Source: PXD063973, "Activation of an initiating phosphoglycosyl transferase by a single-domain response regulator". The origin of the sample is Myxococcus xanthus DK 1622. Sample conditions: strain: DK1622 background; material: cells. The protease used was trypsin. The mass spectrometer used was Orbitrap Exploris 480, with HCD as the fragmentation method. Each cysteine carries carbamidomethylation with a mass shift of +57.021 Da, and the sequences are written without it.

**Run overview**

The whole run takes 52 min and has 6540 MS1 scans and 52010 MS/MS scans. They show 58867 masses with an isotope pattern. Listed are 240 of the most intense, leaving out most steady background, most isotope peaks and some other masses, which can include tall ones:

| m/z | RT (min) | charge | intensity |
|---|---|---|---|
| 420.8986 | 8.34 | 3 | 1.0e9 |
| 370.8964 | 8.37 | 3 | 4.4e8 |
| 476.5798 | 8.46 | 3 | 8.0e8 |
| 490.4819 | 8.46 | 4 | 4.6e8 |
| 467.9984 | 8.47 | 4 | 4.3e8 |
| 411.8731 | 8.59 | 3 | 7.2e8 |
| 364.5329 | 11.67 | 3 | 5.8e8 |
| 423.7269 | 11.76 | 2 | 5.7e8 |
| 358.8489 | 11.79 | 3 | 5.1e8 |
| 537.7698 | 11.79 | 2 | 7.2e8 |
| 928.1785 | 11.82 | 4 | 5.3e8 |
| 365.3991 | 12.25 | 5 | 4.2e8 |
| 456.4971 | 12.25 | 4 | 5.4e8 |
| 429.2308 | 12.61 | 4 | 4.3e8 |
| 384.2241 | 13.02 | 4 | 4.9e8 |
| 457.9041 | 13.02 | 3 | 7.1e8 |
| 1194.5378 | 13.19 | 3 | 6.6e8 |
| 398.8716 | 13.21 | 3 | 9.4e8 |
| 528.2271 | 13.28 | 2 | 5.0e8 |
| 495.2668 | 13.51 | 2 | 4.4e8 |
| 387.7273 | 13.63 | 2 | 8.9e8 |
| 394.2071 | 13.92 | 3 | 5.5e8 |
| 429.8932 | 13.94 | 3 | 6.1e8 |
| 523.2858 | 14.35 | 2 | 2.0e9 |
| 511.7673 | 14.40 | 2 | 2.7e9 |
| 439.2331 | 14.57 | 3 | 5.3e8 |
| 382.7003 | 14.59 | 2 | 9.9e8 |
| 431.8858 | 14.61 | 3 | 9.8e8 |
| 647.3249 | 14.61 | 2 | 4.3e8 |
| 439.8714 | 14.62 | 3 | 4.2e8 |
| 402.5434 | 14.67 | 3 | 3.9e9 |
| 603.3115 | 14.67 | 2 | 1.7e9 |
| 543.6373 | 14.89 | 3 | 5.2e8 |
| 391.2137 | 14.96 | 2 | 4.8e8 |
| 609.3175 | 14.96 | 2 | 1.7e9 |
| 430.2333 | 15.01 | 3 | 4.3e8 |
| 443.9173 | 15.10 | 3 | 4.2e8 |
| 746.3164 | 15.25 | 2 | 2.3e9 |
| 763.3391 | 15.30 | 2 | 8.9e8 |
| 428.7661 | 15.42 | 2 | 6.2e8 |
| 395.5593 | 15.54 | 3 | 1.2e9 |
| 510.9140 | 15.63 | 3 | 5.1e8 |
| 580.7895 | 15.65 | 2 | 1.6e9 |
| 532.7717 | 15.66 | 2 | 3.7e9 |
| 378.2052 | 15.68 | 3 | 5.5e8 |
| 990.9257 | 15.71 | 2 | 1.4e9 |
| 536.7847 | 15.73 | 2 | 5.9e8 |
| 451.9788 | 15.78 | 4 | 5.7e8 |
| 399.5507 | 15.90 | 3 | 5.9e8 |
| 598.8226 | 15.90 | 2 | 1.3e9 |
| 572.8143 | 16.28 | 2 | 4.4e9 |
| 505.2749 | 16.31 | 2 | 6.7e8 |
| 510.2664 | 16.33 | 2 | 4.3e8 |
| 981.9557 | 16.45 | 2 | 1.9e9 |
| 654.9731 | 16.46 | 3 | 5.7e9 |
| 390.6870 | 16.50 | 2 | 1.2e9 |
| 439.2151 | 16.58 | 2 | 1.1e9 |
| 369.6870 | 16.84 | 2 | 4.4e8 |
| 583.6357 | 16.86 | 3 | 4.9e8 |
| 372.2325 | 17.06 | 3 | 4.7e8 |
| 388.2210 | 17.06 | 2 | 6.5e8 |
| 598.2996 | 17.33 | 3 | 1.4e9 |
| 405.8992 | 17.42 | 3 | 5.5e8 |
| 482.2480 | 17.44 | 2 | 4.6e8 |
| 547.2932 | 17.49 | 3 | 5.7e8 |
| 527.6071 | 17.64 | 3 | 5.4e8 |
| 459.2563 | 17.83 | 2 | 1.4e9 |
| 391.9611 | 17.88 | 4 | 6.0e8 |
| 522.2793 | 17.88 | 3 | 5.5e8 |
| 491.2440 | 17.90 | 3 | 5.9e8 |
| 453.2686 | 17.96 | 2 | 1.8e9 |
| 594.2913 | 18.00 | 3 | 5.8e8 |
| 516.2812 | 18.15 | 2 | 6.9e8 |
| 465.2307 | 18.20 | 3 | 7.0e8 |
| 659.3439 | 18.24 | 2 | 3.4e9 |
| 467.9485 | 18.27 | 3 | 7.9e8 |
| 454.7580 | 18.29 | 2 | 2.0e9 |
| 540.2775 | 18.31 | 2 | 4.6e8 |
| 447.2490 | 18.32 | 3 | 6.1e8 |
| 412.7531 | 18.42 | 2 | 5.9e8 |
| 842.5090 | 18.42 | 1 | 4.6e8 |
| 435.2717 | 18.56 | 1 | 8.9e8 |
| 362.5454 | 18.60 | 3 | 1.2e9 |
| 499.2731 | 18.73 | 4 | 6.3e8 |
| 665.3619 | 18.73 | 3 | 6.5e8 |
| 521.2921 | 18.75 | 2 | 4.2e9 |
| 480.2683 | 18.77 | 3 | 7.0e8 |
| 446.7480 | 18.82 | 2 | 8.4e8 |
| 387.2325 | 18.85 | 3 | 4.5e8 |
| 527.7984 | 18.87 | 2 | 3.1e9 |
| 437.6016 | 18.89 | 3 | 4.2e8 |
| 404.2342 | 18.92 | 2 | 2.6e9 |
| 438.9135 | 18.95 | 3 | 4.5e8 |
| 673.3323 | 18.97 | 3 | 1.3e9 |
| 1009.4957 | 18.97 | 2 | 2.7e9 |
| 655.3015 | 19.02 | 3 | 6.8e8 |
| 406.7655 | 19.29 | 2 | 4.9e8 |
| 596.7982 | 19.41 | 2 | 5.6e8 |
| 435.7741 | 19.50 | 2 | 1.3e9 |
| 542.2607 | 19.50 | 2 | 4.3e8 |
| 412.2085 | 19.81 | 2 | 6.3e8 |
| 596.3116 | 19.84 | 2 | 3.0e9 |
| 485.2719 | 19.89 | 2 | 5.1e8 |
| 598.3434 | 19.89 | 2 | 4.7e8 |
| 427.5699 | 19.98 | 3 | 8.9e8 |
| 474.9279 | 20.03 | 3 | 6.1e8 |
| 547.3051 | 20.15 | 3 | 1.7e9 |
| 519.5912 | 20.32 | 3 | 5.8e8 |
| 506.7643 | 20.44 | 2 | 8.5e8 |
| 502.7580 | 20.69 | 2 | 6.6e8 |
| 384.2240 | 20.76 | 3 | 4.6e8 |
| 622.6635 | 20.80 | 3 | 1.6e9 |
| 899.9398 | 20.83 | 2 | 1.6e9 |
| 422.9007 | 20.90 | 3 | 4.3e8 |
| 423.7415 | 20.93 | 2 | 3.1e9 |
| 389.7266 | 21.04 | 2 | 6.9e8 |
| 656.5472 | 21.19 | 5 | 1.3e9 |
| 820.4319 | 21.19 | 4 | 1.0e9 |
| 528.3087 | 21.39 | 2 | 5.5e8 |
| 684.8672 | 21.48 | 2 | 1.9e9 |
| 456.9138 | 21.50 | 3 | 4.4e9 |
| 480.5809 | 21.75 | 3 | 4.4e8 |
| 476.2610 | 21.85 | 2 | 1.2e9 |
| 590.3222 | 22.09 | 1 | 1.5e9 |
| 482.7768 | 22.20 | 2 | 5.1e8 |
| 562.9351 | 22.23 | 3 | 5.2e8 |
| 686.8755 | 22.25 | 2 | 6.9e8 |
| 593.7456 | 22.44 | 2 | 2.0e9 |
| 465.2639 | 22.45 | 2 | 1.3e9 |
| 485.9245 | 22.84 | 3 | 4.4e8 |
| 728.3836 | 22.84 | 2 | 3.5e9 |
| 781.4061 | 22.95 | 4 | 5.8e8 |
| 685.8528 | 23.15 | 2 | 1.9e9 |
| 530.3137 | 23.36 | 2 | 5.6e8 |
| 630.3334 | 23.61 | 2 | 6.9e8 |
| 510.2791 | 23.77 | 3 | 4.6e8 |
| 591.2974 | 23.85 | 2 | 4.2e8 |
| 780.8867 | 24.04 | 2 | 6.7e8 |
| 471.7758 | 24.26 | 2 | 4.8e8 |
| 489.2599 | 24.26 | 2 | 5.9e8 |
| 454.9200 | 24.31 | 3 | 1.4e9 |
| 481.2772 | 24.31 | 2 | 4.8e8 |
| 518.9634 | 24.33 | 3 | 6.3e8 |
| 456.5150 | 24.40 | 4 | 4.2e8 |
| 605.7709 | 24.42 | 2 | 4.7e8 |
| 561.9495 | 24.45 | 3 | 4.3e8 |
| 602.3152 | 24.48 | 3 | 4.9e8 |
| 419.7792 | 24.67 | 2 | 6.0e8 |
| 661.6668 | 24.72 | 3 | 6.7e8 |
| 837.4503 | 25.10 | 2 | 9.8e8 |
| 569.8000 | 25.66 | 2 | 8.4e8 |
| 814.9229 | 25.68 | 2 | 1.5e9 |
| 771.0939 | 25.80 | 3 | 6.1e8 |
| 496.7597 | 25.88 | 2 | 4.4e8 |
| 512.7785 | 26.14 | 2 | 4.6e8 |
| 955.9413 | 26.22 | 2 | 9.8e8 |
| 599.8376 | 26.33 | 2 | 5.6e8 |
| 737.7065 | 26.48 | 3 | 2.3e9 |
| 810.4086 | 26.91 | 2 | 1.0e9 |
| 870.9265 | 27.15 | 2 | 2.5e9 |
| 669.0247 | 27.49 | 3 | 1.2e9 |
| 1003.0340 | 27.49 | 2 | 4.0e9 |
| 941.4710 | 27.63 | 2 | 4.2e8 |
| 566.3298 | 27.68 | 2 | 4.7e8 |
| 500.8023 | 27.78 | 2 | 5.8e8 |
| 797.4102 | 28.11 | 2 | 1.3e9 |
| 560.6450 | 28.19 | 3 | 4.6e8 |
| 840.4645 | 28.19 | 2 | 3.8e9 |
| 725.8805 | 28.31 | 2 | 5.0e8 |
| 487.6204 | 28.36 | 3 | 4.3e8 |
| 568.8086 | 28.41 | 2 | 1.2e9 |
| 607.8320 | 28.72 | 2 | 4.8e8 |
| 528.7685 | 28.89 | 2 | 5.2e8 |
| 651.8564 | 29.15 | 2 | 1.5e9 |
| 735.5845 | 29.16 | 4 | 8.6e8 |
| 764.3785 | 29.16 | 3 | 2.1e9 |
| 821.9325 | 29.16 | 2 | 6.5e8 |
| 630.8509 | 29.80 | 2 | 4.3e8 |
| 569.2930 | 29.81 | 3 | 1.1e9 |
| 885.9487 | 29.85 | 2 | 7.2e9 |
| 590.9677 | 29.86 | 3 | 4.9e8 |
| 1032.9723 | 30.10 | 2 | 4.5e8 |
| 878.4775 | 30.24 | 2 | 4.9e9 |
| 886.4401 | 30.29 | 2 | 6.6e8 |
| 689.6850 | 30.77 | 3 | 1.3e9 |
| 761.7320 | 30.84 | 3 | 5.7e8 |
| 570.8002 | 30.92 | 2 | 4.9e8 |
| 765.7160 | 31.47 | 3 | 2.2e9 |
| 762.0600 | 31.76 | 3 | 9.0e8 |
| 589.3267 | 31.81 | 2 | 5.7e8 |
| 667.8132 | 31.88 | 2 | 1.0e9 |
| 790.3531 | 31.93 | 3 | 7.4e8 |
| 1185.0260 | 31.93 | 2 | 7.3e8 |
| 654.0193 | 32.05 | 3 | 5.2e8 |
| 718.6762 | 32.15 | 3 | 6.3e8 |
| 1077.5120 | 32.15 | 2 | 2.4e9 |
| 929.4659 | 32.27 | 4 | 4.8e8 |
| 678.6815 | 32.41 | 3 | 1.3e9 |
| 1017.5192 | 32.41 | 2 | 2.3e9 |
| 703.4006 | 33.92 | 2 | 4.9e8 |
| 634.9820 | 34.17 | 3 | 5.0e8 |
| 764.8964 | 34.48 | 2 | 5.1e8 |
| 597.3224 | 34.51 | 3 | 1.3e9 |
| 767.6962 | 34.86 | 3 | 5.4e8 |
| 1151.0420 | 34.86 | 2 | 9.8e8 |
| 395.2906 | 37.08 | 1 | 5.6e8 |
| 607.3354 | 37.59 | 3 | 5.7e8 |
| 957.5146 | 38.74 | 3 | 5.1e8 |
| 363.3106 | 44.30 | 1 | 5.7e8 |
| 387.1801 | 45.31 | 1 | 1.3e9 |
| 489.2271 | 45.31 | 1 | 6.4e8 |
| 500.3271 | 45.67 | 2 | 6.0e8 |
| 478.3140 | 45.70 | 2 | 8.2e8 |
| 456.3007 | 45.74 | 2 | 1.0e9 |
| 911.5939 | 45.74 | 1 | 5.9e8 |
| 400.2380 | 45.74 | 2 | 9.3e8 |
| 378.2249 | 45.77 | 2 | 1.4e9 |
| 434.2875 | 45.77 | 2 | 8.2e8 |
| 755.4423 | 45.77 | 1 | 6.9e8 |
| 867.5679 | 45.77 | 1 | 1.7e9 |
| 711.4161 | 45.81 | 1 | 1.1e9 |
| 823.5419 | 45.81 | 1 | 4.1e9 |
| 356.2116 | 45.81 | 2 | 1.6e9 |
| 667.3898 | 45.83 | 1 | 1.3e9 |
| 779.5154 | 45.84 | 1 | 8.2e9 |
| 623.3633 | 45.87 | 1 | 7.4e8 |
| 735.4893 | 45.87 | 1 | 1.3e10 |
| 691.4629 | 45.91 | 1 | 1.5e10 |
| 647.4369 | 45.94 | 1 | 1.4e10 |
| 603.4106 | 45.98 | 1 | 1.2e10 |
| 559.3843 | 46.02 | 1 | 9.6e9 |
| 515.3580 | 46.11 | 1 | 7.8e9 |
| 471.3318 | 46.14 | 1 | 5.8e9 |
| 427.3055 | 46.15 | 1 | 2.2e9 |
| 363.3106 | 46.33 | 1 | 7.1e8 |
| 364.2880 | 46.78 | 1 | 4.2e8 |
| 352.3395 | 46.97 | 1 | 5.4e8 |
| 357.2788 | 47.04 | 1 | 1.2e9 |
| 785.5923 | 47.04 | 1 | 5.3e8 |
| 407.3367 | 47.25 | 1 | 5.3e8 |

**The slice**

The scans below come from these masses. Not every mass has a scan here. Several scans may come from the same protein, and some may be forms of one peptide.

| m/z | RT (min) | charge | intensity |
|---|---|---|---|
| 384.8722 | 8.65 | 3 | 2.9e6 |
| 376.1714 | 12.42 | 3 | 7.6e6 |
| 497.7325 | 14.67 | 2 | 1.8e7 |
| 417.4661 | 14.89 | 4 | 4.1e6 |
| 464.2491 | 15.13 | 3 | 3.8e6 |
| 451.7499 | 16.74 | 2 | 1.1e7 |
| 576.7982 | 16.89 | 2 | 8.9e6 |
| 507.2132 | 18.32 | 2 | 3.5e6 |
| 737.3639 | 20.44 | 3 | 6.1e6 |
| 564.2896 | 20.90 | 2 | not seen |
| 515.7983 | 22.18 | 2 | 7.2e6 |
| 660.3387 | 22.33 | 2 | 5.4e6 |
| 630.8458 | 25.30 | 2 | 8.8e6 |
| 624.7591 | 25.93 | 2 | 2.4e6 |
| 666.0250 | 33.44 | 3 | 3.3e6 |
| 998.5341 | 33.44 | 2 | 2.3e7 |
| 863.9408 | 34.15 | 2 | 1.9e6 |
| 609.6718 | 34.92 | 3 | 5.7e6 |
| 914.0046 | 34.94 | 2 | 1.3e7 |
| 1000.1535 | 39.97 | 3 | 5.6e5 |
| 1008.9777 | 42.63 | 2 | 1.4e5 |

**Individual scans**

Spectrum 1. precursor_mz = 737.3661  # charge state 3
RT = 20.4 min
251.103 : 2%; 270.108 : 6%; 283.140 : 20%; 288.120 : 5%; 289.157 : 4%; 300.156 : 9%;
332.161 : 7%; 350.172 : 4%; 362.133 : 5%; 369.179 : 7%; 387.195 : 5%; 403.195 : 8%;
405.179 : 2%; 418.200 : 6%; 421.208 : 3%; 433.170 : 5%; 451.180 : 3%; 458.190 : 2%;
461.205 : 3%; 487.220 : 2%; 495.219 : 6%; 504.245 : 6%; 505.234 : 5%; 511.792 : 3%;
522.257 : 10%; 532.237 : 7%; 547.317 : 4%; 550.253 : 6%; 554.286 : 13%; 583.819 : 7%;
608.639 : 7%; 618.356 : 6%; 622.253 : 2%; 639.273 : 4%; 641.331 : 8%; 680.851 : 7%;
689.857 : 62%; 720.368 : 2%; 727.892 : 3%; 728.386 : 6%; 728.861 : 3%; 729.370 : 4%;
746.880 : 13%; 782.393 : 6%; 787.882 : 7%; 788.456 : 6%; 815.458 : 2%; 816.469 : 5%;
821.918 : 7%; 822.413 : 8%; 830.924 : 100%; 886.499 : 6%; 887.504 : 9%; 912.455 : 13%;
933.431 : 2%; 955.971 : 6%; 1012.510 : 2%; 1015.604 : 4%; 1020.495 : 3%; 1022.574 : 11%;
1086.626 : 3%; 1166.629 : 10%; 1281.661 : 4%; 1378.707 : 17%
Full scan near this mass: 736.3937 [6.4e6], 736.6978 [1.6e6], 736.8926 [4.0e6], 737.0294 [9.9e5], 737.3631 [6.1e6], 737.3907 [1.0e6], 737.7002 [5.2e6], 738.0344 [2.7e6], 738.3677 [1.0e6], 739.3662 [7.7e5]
First choice: VAESYPANPN(deam)GSPHGIAGLTTR
ID confidence: 99%
Marked peaks: {"547.317": "y5", "618.356": "y6", "788.456": "y8", "1022.574": "y10", "511.792": "y10²⁺", "1166.629": "y12", "583.819": "y12²⁺", "1281.661": "y13", "641.331": "y13²⁺", "1378.707": "y14", "689.857": "y14²⁺", "746.880": "y15²⁺", "782.393": "y16²⁺", "830.924": "y17²⁺", "912.455": "y18²⁺", "955.971": "y19²⁺", "1020.495": "y20²⁺", "300.156": "b3", "550.253": "b5", "680.851": "y14-H2O²⁺", "821.918": "y17-H2O²⁺", "822.413": "y17-NH3²⁺", "369.179": "b4-H2O", "532.237": "b5-H2O", "522.257": "a5", "251.103": "SY internal", "270.108": "PN(deam)G internal", "283.140": "PAN internal", "288.120": "AES internal", "332.161": "YPA internal", "451.180": "AESY internal", "495.219": "PANPN(deam) internal"}

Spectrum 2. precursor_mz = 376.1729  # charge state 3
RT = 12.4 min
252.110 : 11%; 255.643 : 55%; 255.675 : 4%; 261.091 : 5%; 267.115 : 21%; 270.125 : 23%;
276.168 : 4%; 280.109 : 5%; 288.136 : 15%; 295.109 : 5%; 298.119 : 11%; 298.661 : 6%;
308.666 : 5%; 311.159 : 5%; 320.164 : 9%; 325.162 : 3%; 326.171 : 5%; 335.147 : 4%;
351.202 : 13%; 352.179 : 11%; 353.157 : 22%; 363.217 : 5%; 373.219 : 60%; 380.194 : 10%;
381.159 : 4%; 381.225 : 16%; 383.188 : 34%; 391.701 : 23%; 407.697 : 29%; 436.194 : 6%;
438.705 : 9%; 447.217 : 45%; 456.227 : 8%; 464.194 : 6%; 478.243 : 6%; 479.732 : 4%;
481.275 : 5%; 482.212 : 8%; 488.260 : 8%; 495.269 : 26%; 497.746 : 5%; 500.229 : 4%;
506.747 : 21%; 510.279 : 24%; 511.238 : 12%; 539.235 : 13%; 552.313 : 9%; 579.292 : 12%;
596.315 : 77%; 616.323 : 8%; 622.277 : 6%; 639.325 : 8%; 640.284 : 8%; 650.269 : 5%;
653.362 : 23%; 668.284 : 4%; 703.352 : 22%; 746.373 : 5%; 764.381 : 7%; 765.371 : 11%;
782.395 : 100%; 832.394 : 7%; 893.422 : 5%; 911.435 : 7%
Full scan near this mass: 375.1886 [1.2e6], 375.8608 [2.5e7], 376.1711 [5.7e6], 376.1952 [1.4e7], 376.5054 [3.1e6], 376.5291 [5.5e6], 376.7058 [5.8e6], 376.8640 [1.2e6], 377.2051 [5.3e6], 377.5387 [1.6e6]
First choice: YMESGAHFGK
ID confidence: 90%
Marked peaks: {"351.202": "y3", "488.260": "y4", "616.323": "y6", "308.666": "y6²⁺", "703.352": "y7", "352.179": "y7²⁺", "832.394": "y8", "295.109": "b2", "407.697": "y8-H2O²⁺", "267.115": "a2"}
Probably co-isolated: LTEWTNHPK (3+, m/z 375.86): y3 381.225, y4 495.269, y5 596.315, y6 782.395, y7 911.435

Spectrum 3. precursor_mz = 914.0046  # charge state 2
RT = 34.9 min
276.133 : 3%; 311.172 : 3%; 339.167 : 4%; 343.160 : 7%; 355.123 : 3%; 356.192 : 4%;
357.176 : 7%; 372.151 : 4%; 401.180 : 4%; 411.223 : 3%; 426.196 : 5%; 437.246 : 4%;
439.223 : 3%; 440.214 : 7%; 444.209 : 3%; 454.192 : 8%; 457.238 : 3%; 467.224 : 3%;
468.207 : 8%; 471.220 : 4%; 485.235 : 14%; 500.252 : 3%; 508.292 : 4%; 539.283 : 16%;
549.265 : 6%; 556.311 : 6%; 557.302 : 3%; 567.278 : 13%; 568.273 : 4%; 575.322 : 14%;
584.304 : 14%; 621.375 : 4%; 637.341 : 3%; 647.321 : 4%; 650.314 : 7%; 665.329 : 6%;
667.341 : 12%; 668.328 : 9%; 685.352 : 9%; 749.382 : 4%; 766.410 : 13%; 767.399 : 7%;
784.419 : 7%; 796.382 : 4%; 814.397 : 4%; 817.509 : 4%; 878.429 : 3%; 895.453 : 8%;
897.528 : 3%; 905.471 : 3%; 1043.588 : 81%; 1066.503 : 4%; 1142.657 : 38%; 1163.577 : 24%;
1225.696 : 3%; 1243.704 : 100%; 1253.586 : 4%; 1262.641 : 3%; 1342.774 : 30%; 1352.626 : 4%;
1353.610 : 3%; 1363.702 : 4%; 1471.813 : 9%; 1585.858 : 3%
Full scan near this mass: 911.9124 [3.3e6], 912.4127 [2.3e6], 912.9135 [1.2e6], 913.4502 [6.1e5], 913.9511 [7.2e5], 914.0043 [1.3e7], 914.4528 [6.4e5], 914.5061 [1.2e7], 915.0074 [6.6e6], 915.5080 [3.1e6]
First choice: GALNEVTVEPPVLAYVR
ID confidence: 99%
Marked peaks: {"437.246": "y3", "508.292": "y4", "621.375": "y5", "1043.588": "y9", "1142.657": "y10", "1243.704": "y11", "1342.774": "y12", "1471.813": "y13", "1585.858": "y14", "356.192": "b4", "485.235": "b5", "584.304": "b6", "685.352": "b7", "784.419": "b8", "897.528": "y8-NH3", "1225.696": "y11-H2O", "339.167": "b4-NH3", "467.224": "b5-H2O", "468.207": "b5-NH3", "567.278": "b6-NH3", "667.341": "b7-H2O", "668.328": "b7-NH3", "766.410": "b8-H2O", "767.399": "b8-NH3", "895.453": "b9-H2O", "457.238": "a5", "556.311": "a6", "343.160": "NEV internal", "357.176": "LNE internal", "444.209": "NEVT internal"}

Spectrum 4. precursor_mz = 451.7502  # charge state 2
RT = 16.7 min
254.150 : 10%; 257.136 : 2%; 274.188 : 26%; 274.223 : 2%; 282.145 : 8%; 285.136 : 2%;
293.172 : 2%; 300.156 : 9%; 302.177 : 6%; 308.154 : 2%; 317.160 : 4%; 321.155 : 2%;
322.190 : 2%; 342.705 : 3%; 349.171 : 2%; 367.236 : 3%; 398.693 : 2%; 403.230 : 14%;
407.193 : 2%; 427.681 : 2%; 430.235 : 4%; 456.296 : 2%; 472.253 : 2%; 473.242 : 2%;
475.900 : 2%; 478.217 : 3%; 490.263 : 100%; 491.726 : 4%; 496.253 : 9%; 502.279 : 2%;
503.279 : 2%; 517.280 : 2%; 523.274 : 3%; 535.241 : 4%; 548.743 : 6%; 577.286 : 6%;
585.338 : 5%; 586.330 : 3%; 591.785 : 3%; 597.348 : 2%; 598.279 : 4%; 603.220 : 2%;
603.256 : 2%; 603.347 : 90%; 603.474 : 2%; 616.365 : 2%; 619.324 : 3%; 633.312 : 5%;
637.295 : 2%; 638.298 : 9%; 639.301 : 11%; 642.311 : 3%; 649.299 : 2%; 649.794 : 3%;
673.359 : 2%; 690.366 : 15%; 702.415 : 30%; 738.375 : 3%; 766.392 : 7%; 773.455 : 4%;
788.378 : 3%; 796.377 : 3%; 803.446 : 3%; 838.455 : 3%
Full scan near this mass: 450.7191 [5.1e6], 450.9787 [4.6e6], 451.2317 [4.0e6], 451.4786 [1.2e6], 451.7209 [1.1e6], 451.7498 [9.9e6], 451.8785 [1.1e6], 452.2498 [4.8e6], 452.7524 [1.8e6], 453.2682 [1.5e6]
First choice: EAVLSEVR
ID confidence: 99%
Marked peaks: {"274.188": "y2", "403.230": "y3", "490.263": "y4", "603.347": "y5", "302.177": "y5²⁺", "702.415": "y6", "773.455": "y7", "300.156": "b3", "472.253": "y4-H2O", "585.338": "y5-H2O", "293.172": "y5-H2O²⁺", "342.705": "y6-H2O²⁺", "282.145": "b3-H2O"}

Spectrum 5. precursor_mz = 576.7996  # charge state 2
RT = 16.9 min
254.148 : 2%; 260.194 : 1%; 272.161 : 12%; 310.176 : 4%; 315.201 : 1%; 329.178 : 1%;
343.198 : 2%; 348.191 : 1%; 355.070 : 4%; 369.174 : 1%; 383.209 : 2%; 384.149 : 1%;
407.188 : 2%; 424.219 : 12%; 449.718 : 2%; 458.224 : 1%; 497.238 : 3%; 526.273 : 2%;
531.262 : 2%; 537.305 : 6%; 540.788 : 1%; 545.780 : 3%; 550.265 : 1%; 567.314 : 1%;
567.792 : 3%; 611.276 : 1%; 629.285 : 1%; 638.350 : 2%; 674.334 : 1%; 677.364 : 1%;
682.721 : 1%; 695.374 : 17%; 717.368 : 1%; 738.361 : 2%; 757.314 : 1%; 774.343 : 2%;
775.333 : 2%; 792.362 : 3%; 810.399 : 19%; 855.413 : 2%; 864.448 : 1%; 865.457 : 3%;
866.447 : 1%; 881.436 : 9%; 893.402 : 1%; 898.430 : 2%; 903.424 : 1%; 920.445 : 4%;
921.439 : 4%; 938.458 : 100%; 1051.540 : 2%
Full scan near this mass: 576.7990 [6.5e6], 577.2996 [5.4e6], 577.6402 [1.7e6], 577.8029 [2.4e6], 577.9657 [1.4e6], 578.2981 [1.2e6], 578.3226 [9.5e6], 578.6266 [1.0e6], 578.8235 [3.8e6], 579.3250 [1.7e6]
First choice: TLGADGTINYK
ID confidence: 99%
Marked peaks: {"310.176": "y2", "424.219": "y3", "537.305": "y4", "638.350": "y5", "695.374": "y6", "348.191": "y6²⁺", "810.399": "y7", "881.436": "y8", "938.458": "y9", "1051.540": "y10", "526.273": "y10²⁺", "272.161": "b3", "343.198": "b4", "458.224": "b5", "407.188": "y3-NH3", "677.364": "y6-H2O", "920.445": "y9-H2O", "921.439": "y9-NH3", "254.148": "b3-H2O", "497.238": "b6-H2O", "315.201": "a4", "567.792": "prec-H2O²⁺"}

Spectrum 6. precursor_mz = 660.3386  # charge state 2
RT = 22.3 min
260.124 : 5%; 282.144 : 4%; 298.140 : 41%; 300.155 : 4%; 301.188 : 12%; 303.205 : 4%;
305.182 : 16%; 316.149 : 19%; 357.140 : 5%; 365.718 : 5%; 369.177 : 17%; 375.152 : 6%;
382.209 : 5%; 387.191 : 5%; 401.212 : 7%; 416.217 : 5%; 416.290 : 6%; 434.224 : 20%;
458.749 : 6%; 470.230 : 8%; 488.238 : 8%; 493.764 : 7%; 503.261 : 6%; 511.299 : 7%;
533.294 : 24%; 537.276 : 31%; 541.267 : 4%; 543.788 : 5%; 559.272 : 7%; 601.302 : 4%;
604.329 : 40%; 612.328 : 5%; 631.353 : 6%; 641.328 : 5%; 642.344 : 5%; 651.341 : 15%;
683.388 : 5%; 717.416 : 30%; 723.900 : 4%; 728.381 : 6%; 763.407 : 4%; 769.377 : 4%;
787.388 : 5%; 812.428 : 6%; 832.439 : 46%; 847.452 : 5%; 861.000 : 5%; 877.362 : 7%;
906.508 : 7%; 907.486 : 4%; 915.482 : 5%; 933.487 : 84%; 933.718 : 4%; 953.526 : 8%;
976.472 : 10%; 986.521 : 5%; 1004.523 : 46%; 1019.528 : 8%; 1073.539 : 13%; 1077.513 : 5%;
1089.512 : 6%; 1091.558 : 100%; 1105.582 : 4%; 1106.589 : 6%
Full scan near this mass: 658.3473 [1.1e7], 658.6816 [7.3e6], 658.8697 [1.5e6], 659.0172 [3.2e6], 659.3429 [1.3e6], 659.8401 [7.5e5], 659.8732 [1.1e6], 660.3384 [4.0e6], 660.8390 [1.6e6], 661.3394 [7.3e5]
First choice: DLSATDLAVESAK
ID confidence: 99%
Marked peaks: {"305.182": "y3", "434.224": "y4", "533.294": "y5", "604.329": "y6", "717.416": "y7", "832.439": "y8", "933.487": "y9", "1004.523": "y10", "1091.558": "y11", "316.149": "b3", "387.191": "b4", "488.238": "b5", "787.388": "b8", "416.217": "y4-H2O", "915.482": "y9-H2O", "986.521": "y10-H2O", "493.764": "y10-H2O²⁺", "1073.539": "y11-H2O", "537.276": "y11-H2O²⁺", "298.140": "b3-H2O", "369.177": "b4-H2O", "470.230": "b5-H2O", "769.377": "b8-H2O", "651.341": "prec-H2O²⁺", "260.124": "SAT internal", "300.155": "DLA internal", "375.152": "SATD internal"}

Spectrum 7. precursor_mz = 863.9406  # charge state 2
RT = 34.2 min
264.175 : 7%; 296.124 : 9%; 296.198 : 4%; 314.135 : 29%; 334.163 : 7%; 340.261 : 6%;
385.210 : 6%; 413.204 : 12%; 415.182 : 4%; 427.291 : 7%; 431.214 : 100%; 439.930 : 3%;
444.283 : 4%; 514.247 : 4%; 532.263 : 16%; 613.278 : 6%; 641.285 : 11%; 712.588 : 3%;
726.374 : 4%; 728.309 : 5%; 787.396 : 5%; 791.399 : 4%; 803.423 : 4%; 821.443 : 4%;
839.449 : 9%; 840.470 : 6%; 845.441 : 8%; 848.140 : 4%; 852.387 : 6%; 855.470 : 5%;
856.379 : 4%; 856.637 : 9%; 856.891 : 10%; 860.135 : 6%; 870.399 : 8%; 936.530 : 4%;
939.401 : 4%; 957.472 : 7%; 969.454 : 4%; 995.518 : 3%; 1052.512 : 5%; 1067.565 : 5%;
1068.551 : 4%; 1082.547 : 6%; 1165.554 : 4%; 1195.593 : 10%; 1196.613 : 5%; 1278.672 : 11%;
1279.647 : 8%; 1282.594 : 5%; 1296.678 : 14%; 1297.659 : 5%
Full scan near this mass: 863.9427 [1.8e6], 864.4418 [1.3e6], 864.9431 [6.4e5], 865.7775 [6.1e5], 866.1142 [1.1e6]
First choice: LLLSPDAELDGATPTDV
ID confidence: 90%
Marked peaks: {"334.163": "y3", "431.214": "y4", "532.263": "y5", "340.261": "b3", "427.291": "b4", "839.449": "b8", "1067.565": "b10", "1296.678": "b13", "413.204": "y4-H2O", "514.247": "y5-H2O", "1282.594": "y13-H2O", "821.443": "b8-H2O", "1278.672": "b13-H2O", "296.124": "PTD-H2O internal", "314.135": "PTD internal", "415.182": "ELDG internal"}

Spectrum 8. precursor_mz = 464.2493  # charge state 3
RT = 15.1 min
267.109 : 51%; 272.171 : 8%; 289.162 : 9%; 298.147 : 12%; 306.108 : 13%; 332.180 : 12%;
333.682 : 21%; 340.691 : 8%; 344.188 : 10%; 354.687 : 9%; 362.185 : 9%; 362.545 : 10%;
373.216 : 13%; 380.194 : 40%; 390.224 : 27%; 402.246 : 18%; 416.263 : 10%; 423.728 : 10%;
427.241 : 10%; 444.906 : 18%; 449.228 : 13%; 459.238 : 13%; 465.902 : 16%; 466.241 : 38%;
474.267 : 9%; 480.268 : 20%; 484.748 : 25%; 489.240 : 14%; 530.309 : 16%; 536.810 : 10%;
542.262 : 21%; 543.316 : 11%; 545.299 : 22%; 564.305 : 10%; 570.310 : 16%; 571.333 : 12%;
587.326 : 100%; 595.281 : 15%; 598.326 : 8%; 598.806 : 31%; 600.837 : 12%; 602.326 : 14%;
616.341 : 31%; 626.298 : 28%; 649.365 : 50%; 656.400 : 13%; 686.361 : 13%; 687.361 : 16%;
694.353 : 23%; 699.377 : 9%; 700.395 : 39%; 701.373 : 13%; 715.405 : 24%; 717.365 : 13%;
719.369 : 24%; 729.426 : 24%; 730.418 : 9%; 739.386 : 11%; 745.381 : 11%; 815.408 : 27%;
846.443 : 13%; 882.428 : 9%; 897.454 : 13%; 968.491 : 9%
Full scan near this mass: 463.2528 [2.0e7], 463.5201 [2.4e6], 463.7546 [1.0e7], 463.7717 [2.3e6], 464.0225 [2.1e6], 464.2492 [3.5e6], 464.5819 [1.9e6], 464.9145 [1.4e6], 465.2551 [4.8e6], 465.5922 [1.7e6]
First choice: none found

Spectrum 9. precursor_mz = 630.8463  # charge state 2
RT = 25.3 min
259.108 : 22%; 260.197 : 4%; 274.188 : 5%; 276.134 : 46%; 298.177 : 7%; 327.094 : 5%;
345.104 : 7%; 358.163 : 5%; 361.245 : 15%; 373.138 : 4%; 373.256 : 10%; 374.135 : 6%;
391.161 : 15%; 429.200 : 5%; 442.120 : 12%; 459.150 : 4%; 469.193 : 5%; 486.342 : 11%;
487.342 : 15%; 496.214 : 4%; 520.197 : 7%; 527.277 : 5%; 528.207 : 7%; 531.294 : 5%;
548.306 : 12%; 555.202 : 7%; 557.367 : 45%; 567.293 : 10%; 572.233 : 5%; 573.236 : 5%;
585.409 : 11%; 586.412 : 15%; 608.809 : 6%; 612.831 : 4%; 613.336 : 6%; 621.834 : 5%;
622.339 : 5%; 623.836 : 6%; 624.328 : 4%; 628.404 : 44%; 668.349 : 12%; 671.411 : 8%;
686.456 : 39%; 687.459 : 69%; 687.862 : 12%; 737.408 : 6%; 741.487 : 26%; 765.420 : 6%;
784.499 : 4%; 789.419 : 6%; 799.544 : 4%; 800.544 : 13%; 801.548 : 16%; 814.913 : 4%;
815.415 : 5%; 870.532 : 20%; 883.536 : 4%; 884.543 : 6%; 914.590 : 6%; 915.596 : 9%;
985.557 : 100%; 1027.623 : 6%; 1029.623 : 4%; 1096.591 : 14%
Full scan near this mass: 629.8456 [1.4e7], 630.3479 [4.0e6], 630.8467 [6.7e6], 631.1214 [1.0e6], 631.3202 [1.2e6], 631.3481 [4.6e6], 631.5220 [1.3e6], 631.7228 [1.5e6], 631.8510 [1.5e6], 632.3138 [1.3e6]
First choice: FQDEIAPVTLK
ID confidence: 99%
Marked peaks: {"260.197": "y2", "361.245": "y3", "557.367": "y5", "628.404": "y6", "741.487": "y7", "870.532": "y8", "985.557": "y9", "276.134": "b2", "391.161": "b3", "1096.591": "y10-NH3", "548.306": "y10-H2O²⁺", "259.108": "b2-NH3", "374.135": "b3-NH3", "621.834": "prec-H2O²⁺", "298.177": "PVT internal", "358.163": "DEI internal", "373.138": "QDE internal", "429.200": "DEIA internal", "622.339": "prec-H2O²⁺ isotope"}
Probably co-isolated: GGDDNITVIVVR (2+, m/z 629.34): y2 274.188, b4 345.104, y3 373.256, b5 459.150, y4 486.342, b6 572.233, y5 585.409, y6 686.456, y7 799.544

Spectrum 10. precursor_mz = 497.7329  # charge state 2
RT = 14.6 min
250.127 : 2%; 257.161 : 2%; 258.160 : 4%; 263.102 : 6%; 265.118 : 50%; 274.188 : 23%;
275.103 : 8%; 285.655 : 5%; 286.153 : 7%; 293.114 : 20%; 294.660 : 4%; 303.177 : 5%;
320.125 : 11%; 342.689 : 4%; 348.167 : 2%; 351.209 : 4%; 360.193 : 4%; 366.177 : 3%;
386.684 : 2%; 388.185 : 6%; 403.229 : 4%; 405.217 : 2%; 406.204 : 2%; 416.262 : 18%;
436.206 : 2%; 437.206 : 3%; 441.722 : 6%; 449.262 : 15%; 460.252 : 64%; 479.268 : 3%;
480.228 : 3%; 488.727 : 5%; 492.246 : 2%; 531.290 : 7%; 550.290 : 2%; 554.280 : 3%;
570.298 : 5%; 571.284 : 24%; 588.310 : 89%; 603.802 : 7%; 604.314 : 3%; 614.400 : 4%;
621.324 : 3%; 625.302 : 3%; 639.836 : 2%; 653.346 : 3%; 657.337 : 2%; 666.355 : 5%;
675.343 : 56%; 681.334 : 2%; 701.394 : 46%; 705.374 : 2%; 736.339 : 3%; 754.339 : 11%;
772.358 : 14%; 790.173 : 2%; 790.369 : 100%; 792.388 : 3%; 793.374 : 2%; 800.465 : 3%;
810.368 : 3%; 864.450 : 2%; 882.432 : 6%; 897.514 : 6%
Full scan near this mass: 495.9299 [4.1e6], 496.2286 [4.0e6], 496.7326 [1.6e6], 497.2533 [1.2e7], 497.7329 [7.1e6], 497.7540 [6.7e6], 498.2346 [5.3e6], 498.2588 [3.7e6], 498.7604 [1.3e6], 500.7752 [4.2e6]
First choice: GFDSGDLQR
ID confidence: 99%
Marked peaks: {"303.177": "y2", "416.262": "y3", "531.290": "y4", "588.310": "y5", "294.660": "y5²⁺", "675.343": "y6", "790.369": "y7", "320.125": "b3", "286.153": "y2-NH3", "570.298": "y5-H2O", "571.284": "y5-NH3", "285.655": "y5-H2O²⁺", "657.337": "y6-H2O", "772.358": "y7-H2O", "386.684": "y7-H2O²⁺", "488.727": "prec-H2O²⁺", "263.102": "FD internal"}

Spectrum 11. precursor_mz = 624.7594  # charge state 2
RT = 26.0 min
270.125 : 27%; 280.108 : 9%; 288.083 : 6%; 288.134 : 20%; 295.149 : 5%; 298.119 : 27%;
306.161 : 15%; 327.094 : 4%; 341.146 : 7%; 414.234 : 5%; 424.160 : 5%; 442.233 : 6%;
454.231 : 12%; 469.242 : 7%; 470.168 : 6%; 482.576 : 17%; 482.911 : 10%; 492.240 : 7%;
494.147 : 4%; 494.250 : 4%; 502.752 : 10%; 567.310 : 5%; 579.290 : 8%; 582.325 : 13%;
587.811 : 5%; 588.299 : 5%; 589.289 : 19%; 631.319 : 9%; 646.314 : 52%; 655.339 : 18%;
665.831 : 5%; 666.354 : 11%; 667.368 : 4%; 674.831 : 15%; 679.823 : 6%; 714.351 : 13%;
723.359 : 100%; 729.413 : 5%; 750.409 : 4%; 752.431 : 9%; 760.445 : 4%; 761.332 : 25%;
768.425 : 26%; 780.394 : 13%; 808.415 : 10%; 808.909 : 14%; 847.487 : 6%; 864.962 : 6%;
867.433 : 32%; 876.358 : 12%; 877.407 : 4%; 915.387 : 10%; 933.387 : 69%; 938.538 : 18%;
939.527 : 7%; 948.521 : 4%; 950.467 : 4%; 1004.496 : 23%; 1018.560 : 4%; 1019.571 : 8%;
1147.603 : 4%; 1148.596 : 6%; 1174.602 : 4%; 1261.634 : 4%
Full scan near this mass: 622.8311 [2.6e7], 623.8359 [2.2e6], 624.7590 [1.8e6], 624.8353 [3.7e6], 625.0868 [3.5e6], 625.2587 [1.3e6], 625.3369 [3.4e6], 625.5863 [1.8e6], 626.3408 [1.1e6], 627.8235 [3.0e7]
First choice: EWGDDGPWMR
ID confidence: 99%
Marked peaks: {"306.161": "y2", "492.240": "y3", "589.289": "y4", "646.314": "y5", "761.332": "y6", "876.358": "y7", "933.387": "y8", "915.387": "y8-H2O", "298.119": "b2-H2O", "470.168": "b4-H2O", "288.134": "a2", "288.083": "GDD internal"}
Probably co-isolated: SVKPGDALIGLPSSGLHSNGYSLAR (4+, m/z 624.84): b7 655.339, y6 666.354, b8 768.425, y7 780.394, y8 867.433, y9 1004.496, y11 1174.602, y12 1261.634

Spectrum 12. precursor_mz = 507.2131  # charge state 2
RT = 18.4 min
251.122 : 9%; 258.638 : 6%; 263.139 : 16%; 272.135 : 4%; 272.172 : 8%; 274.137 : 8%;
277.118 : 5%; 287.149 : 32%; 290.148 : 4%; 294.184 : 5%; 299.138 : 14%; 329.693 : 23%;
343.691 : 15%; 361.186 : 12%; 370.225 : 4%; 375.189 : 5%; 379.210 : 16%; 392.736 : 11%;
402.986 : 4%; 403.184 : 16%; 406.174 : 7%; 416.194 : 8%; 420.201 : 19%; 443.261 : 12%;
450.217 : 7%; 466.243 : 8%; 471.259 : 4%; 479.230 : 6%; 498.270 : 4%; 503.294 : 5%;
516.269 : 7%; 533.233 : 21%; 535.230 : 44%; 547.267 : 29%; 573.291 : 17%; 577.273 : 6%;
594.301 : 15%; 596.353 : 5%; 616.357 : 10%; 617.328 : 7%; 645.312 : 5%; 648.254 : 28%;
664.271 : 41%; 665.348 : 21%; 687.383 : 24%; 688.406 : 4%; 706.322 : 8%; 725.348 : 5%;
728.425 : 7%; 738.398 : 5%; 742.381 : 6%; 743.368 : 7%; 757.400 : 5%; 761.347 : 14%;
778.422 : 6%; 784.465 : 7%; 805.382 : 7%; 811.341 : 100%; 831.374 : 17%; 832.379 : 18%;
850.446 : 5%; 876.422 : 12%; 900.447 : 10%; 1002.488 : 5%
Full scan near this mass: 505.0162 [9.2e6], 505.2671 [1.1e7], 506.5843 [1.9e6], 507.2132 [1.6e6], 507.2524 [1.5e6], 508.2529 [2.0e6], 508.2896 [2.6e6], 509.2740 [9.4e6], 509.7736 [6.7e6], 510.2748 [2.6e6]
First choice: AMFEDMNR
ID confidence: 99%
Marked peaks: {"420.201": "y3", "535.230": "y4", "664.271": "y5", "811.341": "y6", "406.174": "y6²⁺", "272.135": "y2-NH3"}
Probably co-isolated: HGAHLGIALDGDADR (3+, m/z 506.58): y2 290.148, y3 361.186, b4 403.184, b5 516.269, y5 533.233, b6 573.291, y6 648.254, y7 761.347, y8 832.379, y10 1002.488

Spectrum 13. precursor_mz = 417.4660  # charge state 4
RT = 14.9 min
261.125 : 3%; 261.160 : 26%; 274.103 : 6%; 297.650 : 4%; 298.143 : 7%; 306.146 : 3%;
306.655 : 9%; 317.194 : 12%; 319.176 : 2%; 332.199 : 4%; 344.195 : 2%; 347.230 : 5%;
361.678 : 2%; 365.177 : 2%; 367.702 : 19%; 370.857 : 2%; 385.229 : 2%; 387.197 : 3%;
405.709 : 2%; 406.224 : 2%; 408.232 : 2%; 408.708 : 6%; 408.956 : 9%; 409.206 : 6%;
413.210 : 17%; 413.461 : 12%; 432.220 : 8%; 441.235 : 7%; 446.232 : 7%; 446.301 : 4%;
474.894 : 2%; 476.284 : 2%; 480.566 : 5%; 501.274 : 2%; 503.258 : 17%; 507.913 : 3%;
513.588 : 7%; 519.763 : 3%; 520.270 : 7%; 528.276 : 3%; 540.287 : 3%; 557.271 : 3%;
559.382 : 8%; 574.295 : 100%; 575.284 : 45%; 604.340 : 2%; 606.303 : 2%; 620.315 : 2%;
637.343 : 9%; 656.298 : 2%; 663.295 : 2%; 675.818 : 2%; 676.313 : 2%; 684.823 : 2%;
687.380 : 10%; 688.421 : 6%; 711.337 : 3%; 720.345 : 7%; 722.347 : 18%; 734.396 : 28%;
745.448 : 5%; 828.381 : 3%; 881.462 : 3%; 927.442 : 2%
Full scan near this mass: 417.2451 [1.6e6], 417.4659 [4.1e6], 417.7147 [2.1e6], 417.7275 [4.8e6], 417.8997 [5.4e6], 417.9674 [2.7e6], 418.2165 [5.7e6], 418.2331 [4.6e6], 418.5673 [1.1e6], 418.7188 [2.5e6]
First choice: FLANGAIEYLGRLDD
ID confidence: 99%
Marked peaks: {"575.284": "y5", "261.160": "b2", "332.199": "b3", "446.232": "b4", "503.258": "b5", "574.295": "b6", "687.380": "b7", "557.271": "b6-NH3", "413.210": "prec-NH3⁴⁺", "413.461": "prec-NH3⁴⁺ isotope"}

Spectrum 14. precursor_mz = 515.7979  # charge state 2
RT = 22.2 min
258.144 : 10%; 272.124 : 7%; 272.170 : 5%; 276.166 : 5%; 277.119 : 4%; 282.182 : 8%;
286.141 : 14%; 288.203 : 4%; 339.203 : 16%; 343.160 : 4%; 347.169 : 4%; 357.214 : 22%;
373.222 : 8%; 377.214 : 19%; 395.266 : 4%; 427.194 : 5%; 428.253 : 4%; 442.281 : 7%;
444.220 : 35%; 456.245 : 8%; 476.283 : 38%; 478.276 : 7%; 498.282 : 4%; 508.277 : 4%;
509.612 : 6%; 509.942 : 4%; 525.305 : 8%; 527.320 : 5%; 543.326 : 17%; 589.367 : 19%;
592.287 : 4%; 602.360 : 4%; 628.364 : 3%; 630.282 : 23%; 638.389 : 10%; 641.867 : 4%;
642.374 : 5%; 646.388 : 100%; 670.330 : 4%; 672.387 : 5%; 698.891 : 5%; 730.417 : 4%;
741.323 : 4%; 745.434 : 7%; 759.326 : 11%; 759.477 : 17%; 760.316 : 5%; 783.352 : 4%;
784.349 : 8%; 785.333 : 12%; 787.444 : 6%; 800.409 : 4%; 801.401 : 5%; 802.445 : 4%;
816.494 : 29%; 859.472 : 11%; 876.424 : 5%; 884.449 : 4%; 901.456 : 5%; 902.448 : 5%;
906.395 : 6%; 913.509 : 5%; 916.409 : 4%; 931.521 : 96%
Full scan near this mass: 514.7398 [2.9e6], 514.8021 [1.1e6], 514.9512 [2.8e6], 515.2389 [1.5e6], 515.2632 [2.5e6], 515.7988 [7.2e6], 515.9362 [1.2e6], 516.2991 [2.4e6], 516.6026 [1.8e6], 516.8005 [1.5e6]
First choice: VN(deam)GLGLVTTR
ID confidence: 99%
Marked peaks: {"276.166": "y2", "377.214": "y3", "476.283": "y4", "589.367": "y5", "646.388": "y6", "759.477": "y7", "816.494": "y8", "931.521": "y9", "272.124": "b3", "913.509": "y9-H2O", "286.141": "N(deam)GL internal", "343.160": "N(deam)GLG internal"}

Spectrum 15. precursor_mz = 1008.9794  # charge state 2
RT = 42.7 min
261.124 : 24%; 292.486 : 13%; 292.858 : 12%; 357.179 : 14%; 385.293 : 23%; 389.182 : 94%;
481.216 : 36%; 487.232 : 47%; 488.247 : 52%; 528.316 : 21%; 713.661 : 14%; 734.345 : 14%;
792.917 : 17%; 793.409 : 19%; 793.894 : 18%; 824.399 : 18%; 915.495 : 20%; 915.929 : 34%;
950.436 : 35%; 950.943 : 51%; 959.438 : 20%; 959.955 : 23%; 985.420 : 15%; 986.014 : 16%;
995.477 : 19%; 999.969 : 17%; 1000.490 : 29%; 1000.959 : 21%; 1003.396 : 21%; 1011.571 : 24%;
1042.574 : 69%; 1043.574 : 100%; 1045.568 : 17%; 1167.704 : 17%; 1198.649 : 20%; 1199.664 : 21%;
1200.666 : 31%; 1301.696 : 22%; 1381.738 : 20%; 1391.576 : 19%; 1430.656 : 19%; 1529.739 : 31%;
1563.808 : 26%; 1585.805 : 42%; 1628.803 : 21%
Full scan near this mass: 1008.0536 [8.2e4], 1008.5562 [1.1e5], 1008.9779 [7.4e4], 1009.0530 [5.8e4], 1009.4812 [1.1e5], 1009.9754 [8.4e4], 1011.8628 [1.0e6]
First choice: unknown

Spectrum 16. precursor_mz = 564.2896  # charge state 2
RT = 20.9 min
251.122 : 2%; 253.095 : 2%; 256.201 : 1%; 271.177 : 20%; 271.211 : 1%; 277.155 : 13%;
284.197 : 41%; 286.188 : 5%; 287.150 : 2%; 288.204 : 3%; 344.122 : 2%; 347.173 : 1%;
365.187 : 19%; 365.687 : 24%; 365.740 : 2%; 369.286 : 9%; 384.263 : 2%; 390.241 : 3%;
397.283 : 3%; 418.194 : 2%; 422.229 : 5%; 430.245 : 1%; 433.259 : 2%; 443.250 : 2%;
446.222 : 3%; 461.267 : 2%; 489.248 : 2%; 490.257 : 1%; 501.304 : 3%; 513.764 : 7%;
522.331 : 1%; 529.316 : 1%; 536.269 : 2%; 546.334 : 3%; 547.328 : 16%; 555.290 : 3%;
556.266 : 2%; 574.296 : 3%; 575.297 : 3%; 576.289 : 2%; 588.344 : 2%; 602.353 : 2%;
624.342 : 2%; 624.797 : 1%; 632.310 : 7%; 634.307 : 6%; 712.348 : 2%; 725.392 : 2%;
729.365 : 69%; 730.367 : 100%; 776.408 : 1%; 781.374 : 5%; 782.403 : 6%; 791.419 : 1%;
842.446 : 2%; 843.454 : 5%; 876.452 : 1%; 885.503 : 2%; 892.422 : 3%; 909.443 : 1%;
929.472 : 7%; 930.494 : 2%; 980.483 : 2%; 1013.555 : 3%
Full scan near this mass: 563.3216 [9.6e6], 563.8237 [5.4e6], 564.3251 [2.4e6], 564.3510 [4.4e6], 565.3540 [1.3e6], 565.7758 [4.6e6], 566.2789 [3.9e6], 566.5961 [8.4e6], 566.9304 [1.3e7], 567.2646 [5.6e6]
First choice: TPFGTYGGSLK
ID confidence: 90%
Marked peaks: {"461.267": "y5", "624.342": "y6", "725.392": "y7", "782.403": "y8", "929.472": "y9", "513.764": "y10²⁺", "555.290": "prec-H2O²⁺"}
Probably co-isolated: LGIIPGGGGTQR (2+, m/z 563.32): b3 284.197, b4 397.283, y7 632.310, y8 729.365, y9 842.446

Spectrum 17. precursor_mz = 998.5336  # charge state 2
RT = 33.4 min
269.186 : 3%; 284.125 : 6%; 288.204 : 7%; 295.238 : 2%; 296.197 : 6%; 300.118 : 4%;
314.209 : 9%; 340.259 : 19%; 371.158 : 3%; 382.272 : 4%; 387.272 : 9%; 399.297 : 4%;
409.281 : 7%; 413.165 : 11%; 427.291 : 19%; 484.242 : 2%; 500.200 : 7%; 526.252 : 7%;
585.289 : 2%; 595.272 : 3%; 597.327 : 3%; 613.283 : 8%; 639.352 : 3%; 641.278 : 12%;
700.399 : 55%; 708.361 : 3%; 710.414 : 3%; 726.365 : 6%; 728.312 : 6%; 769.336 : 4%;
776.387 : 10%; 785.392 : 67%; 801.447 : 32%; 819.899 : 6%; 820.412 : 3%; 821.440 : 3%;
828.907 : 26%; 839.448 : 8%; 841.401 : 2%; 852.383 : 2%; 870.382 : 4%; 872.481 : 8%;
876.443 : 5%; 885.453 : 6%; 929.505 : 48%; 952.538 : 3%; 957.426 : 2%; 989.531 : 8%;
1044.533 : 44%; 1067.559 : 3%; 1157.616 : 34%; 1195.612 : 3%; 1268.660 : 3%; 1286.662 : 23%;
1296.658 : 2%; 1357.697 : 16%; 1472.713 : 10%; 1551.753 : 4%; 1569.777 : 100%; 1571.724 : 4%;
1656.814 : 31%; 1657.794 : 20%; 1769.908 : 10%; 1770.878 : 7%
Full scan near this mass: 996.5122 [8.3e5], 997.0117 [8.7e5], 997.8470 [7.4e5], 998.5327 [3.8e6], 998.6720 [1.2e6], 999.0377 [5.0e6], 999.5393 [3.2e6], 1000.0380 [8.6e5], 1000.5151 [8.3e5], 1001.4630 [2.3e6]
Relative to scan 7, the neutral mass is about 269.19 Da heavier. Recurring here: scan 7's b3, b4, b8, b10 and b13. Shifted by that mass: that scan's y4 to 700.399 (y6 here), y5 to 801.447 (y7 here).
First choice: LLLSPDAELDGATPTDVLR
ID confidence: 99%
Marked peaks: {"288.204": "y2", "387.272": "y3", "700.399": "y6", "801.447": "y7", "872.481": "y8", "929.505": "y9", "1044.533": "y10", "1157.616": "y11", "1286.662": "y12", "1357.697": "y13", "1472.713": "y14", "1569.777": "y15", "785.392": "y15²⁺", "1656.814": "y16", "828.907": "y16²⁺", "1769.908": "y17", "885.453": "y17²⁺", "340.259": "b3", "427.291": "b4", "710.414": "b7", "839.448": "b8", "952.538": "b9", "1067.559": "b10", "1195.612": "b12", "1296.658": "b13", "1268.660": "y12-H2O", "1551.753": "y15-H2O", "776.387": "y15-H2O²⁺", "819.899": "y16-H2O²⁺", "876.443": "y17-H2O²⁺", "409.281": "b4-H2O", "821.440": "b8-H2O", "399.297": "a4", "989.531": "prec-H2O²⁺", "284.125": "PDA internal", "296.197": "LLS-H2O internal", "300.118": "SPD internal", "314.209": "LLS internal", "371.158": "SPDA internal", "413.165": "PDAE internal", "526.252": "PDAEL internal", "641.278": "PDAELD internal"}

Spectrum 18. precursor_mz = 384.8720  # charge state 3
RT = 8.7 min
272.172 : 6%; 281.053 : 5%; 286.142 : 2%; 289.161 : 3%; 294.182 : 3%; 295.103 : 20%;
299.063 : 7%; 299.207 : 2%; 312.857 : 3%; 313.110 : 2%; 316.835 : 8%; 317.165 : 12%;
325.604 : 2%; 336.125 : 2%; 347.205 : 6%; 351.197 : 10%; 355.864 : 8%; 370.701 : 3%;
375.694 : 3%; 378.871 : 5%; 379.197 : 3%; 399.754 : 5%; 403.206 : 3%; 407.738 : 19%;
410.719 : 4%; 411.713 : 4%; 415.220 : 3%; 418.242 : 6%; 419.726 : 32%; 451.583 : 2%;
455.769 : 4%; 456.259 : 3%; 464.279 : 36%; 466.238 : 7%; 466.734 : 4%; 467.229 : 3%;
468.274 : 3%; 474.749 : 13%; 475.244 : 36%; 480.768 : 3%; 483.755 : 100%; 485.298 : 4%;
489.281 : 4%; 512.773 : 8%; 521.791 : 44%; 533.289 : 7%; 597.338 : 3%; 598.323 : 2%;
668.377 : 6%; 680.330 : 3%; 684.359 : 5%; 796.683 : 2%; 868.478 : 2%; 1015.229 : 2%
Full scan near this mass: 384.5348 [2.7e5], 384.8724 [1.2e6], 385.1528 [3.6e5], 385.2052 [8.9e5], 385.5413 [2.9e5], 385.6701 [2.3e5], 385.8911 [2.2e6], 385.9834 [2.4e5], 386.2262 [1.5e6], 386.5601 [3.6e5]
First choice: SVQHSWRPR
ID confidence: 99%
Marked peaks: {"272.172": "y2", "351.197": "y5²⁺", "419.726": "y6²⁺", "483.755": "y7²⁺", "533.289": "y8²⁺", "355.864": "y8³⁺", "684.359": "y5-NH3", "410.719": "y6-H2O²⁺", "474.749": "y7-H2O²⁺", "475.244": "y7-NH3²⁺", "378.871": "prec-H2O³⁺", "379.197": "prec-NH3³⁺"}

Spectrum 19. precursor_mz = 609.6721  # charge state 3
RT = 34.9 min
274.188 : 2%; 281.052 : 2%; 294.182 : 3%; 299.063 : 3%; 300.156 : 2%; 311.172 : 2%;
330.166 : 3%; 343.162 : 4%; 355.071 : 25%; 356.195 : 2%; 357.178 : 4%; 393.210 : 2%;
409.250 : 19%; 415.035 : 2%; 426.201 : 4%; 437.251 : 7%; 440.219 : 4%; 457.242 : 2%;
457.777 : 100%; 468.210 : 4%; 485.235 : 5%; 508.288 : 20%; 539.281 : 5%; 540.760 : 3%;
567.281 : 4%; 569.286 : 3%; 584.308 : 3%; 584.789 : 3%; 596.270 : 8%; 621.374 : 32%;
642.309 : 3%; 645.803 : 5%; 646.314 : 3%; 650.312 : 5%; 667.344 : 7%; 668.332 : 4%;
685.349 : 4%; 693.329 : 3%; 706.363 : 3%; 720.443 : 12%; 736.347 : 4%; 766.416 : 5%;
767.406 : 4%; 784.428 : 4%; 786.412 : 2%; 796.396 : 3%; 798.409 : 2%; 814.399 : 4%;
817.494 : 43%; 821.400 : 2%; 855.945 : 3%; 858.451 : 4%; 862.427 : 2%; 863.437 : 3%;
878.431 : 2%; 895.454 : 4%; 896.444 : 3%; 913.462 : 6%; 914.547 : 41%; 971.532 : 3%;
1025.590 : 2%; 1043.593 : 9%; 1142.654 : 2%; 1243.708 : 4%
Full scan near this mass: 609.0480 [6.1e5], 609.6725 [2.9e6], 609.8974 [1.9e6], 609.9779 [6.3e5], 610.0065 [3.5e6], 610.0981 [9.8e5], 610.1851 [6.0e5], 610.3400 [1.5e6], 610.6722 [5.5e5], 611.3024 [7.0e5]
Same neutral mass as scan 3, in a different charge state and at about the same time. Recurring here: scan 3's b7, b8, y3, y4, y5, y9, y10 and y11.
First choice: GALNEVTVEPPVLAYVR
ID confidence: 99%
Marked peaks: {"274.188": "y2", "437.251": "y3", "508.288": "y4", "621.374": "y5", "720.443": "y6", "817.494": "y7", "409.250": "y7²⁺", "914.547": "y8", "457.777": "y8²⁺", "1043.593": "y9", "1142.654": "y10", "1243.708": "y11", "356.195": "b4", "485.235": "b5", "584.308": "b6", "685.349": "b7", "784.428": "b8", "913.462": "b9", "1025.590": "y9-H2O", "468.210": "b5-NH3", "567.281": "b6-NH3", "667.344": "b7-H2O", "668.332": "b7-NH3", "766.416": "b8-H2O", "767.406": "b8-NH3", "895.454": "b9-H2O", "896.444": "b9-NH3", "457.242": "a5", "294.182": "PPV internal", "330.166": "EVT internal", "343.162": "NEV internal", "357.178": "LNE internal"}

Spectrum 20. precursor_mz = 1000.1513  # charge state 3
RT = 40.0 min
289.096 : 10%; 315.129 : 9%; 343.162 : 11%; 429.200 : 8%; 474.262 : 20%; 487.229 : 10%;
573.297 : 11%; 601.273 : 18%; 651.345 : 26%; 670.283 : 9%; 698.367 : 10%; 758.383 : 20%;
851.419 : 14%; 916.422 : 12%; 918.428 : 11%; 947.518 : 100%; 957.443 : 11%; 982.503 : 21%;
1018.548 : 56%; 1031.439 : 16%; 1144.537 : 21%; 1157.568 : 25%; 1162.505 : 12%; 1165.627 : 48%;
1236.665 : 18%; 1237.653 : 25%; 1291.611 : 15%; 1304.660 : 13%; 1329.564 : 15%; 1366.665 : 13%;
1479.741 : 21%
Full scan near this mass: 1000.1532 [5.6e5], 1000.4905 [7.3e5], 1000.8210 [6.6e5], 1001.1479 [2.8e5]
First choice: AQCQLSDIDLFEVNEAFAPQYLAVEK
ID confidence: 90%
Marked peaks: {"947.518": "y8", "474.262": "y8²⁺", "1018.548": "y9", "1165.627": "y10", "1236.665": "y11", "1479.741": "y13", "601.273": "b5", "916.422": "b8", "1031.439": "b9", "1144.537": "b10", "1291.611": "b11", "289.096": "QC internal", "315.129": "NEA internal", "343.162": "EVN internal"}

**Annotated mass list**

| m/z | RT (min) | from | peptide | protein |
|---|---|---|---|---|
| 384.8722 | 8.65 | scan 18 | SVQHSWRPR | purL |
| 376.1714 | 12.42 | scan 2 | YMESGAHFGK | Oxidoreductase, zinc-binding dehydrogenase family (Q1DA20) |
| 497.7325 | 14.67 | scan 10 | GFDSGDLQR | Transcriptional regulator (Q1D9H8) |
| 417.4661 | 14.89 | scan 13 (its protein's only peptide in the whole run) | FLANGAIEYLGRLDD | Non-ribosomal peptide synthase/polyketide synthase (A0A7Y4ID70) (rests on one peptide) |
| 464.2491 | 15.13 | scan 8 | unlabelled | - |
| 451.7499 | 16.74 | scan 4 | EAVLSEVR | Transcriptional regulator (Q1D9H8) |
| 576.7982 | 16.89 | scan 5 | TLGADGTINYK | Oxidoreductase, zinc-binding dehydrogenase family (Q1DA20) |
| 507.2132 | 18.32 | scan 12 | AMFEDMNR | Oxidoreductase, zinc-binding dehydrogenase family (Q1DA20) |
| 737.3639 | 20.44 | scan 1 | VAESYPANPN(deam)GSPHGIAGLTTR | purL |
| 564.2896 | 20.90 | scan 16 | TPFGTYGGSLK | bktB |
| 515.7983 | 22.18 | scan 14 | VN(deam)GLGLVTTR | purL |
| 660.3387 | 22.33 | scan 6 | DLSATDLAVESAK | bktB |
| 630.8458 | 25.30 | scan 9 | FQDEIAPVTLK | bktB |
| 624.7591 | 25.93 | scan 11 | EWGDDGPWMR | purL |
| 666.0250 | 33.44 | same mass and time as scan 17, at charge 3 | LLLSPDAELDGATPTDVLR | Transcriptional regulator (Q1D9H8) |
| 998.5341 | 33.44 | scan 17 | LLLSPDAELDGATPTDVLR | Transcriptional regulator (Q1D9H8) |
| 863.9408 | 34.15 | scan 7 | LLLSPDAELDGATPTDV | Transcriptional regulator (Q1D9H8) |
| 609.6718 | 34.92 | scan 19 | GALNEVTVEPPVLAYVR | Transcriptional regulator (Q1D9H8) |
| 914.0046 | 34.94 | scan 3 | GALNEVTVEPPVLAYVR | Transcriptional regulator (Q1D9H8) |
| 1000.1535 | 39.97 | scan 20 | AQCQLSDIDLFEVNEAFAPQYLAVEK | bktB |
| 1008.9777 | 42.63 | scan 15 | unlabelled | - |

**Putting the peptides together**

- Scans 1, 11, 14 and 18: 4 peptides of Phosphoribosylformylglycinamidine synthase (purL, Q1D9V4). These scans cover residues 1216-1225, 1233-1254 and 1271-1289 of its 1299 residues.
- Scans 2, 5 and 12: 3 peptides of Oxidoreductase, zinc-binding dehydrogenase family (MXAN_2282, Q1DA20). These scans cover residues 202-212, 289-296 and 322-331 of its 336 residues.
- Scans 3, 4, 7, 10, 17 and 19: 5 peptides of Transcriptional regulator (MXAN_2475, Q1D9H8). These scans cover residues 25-32, 206-214, 231-247 and 304-322 of its 332 residues.
- Scans 6, 9, 16 and 20: 4 peptides of Beta-ketothiolase (bktB, Q1D003). These scans cover residues 18-41, 201-211 and 309-334 of its 398 residues.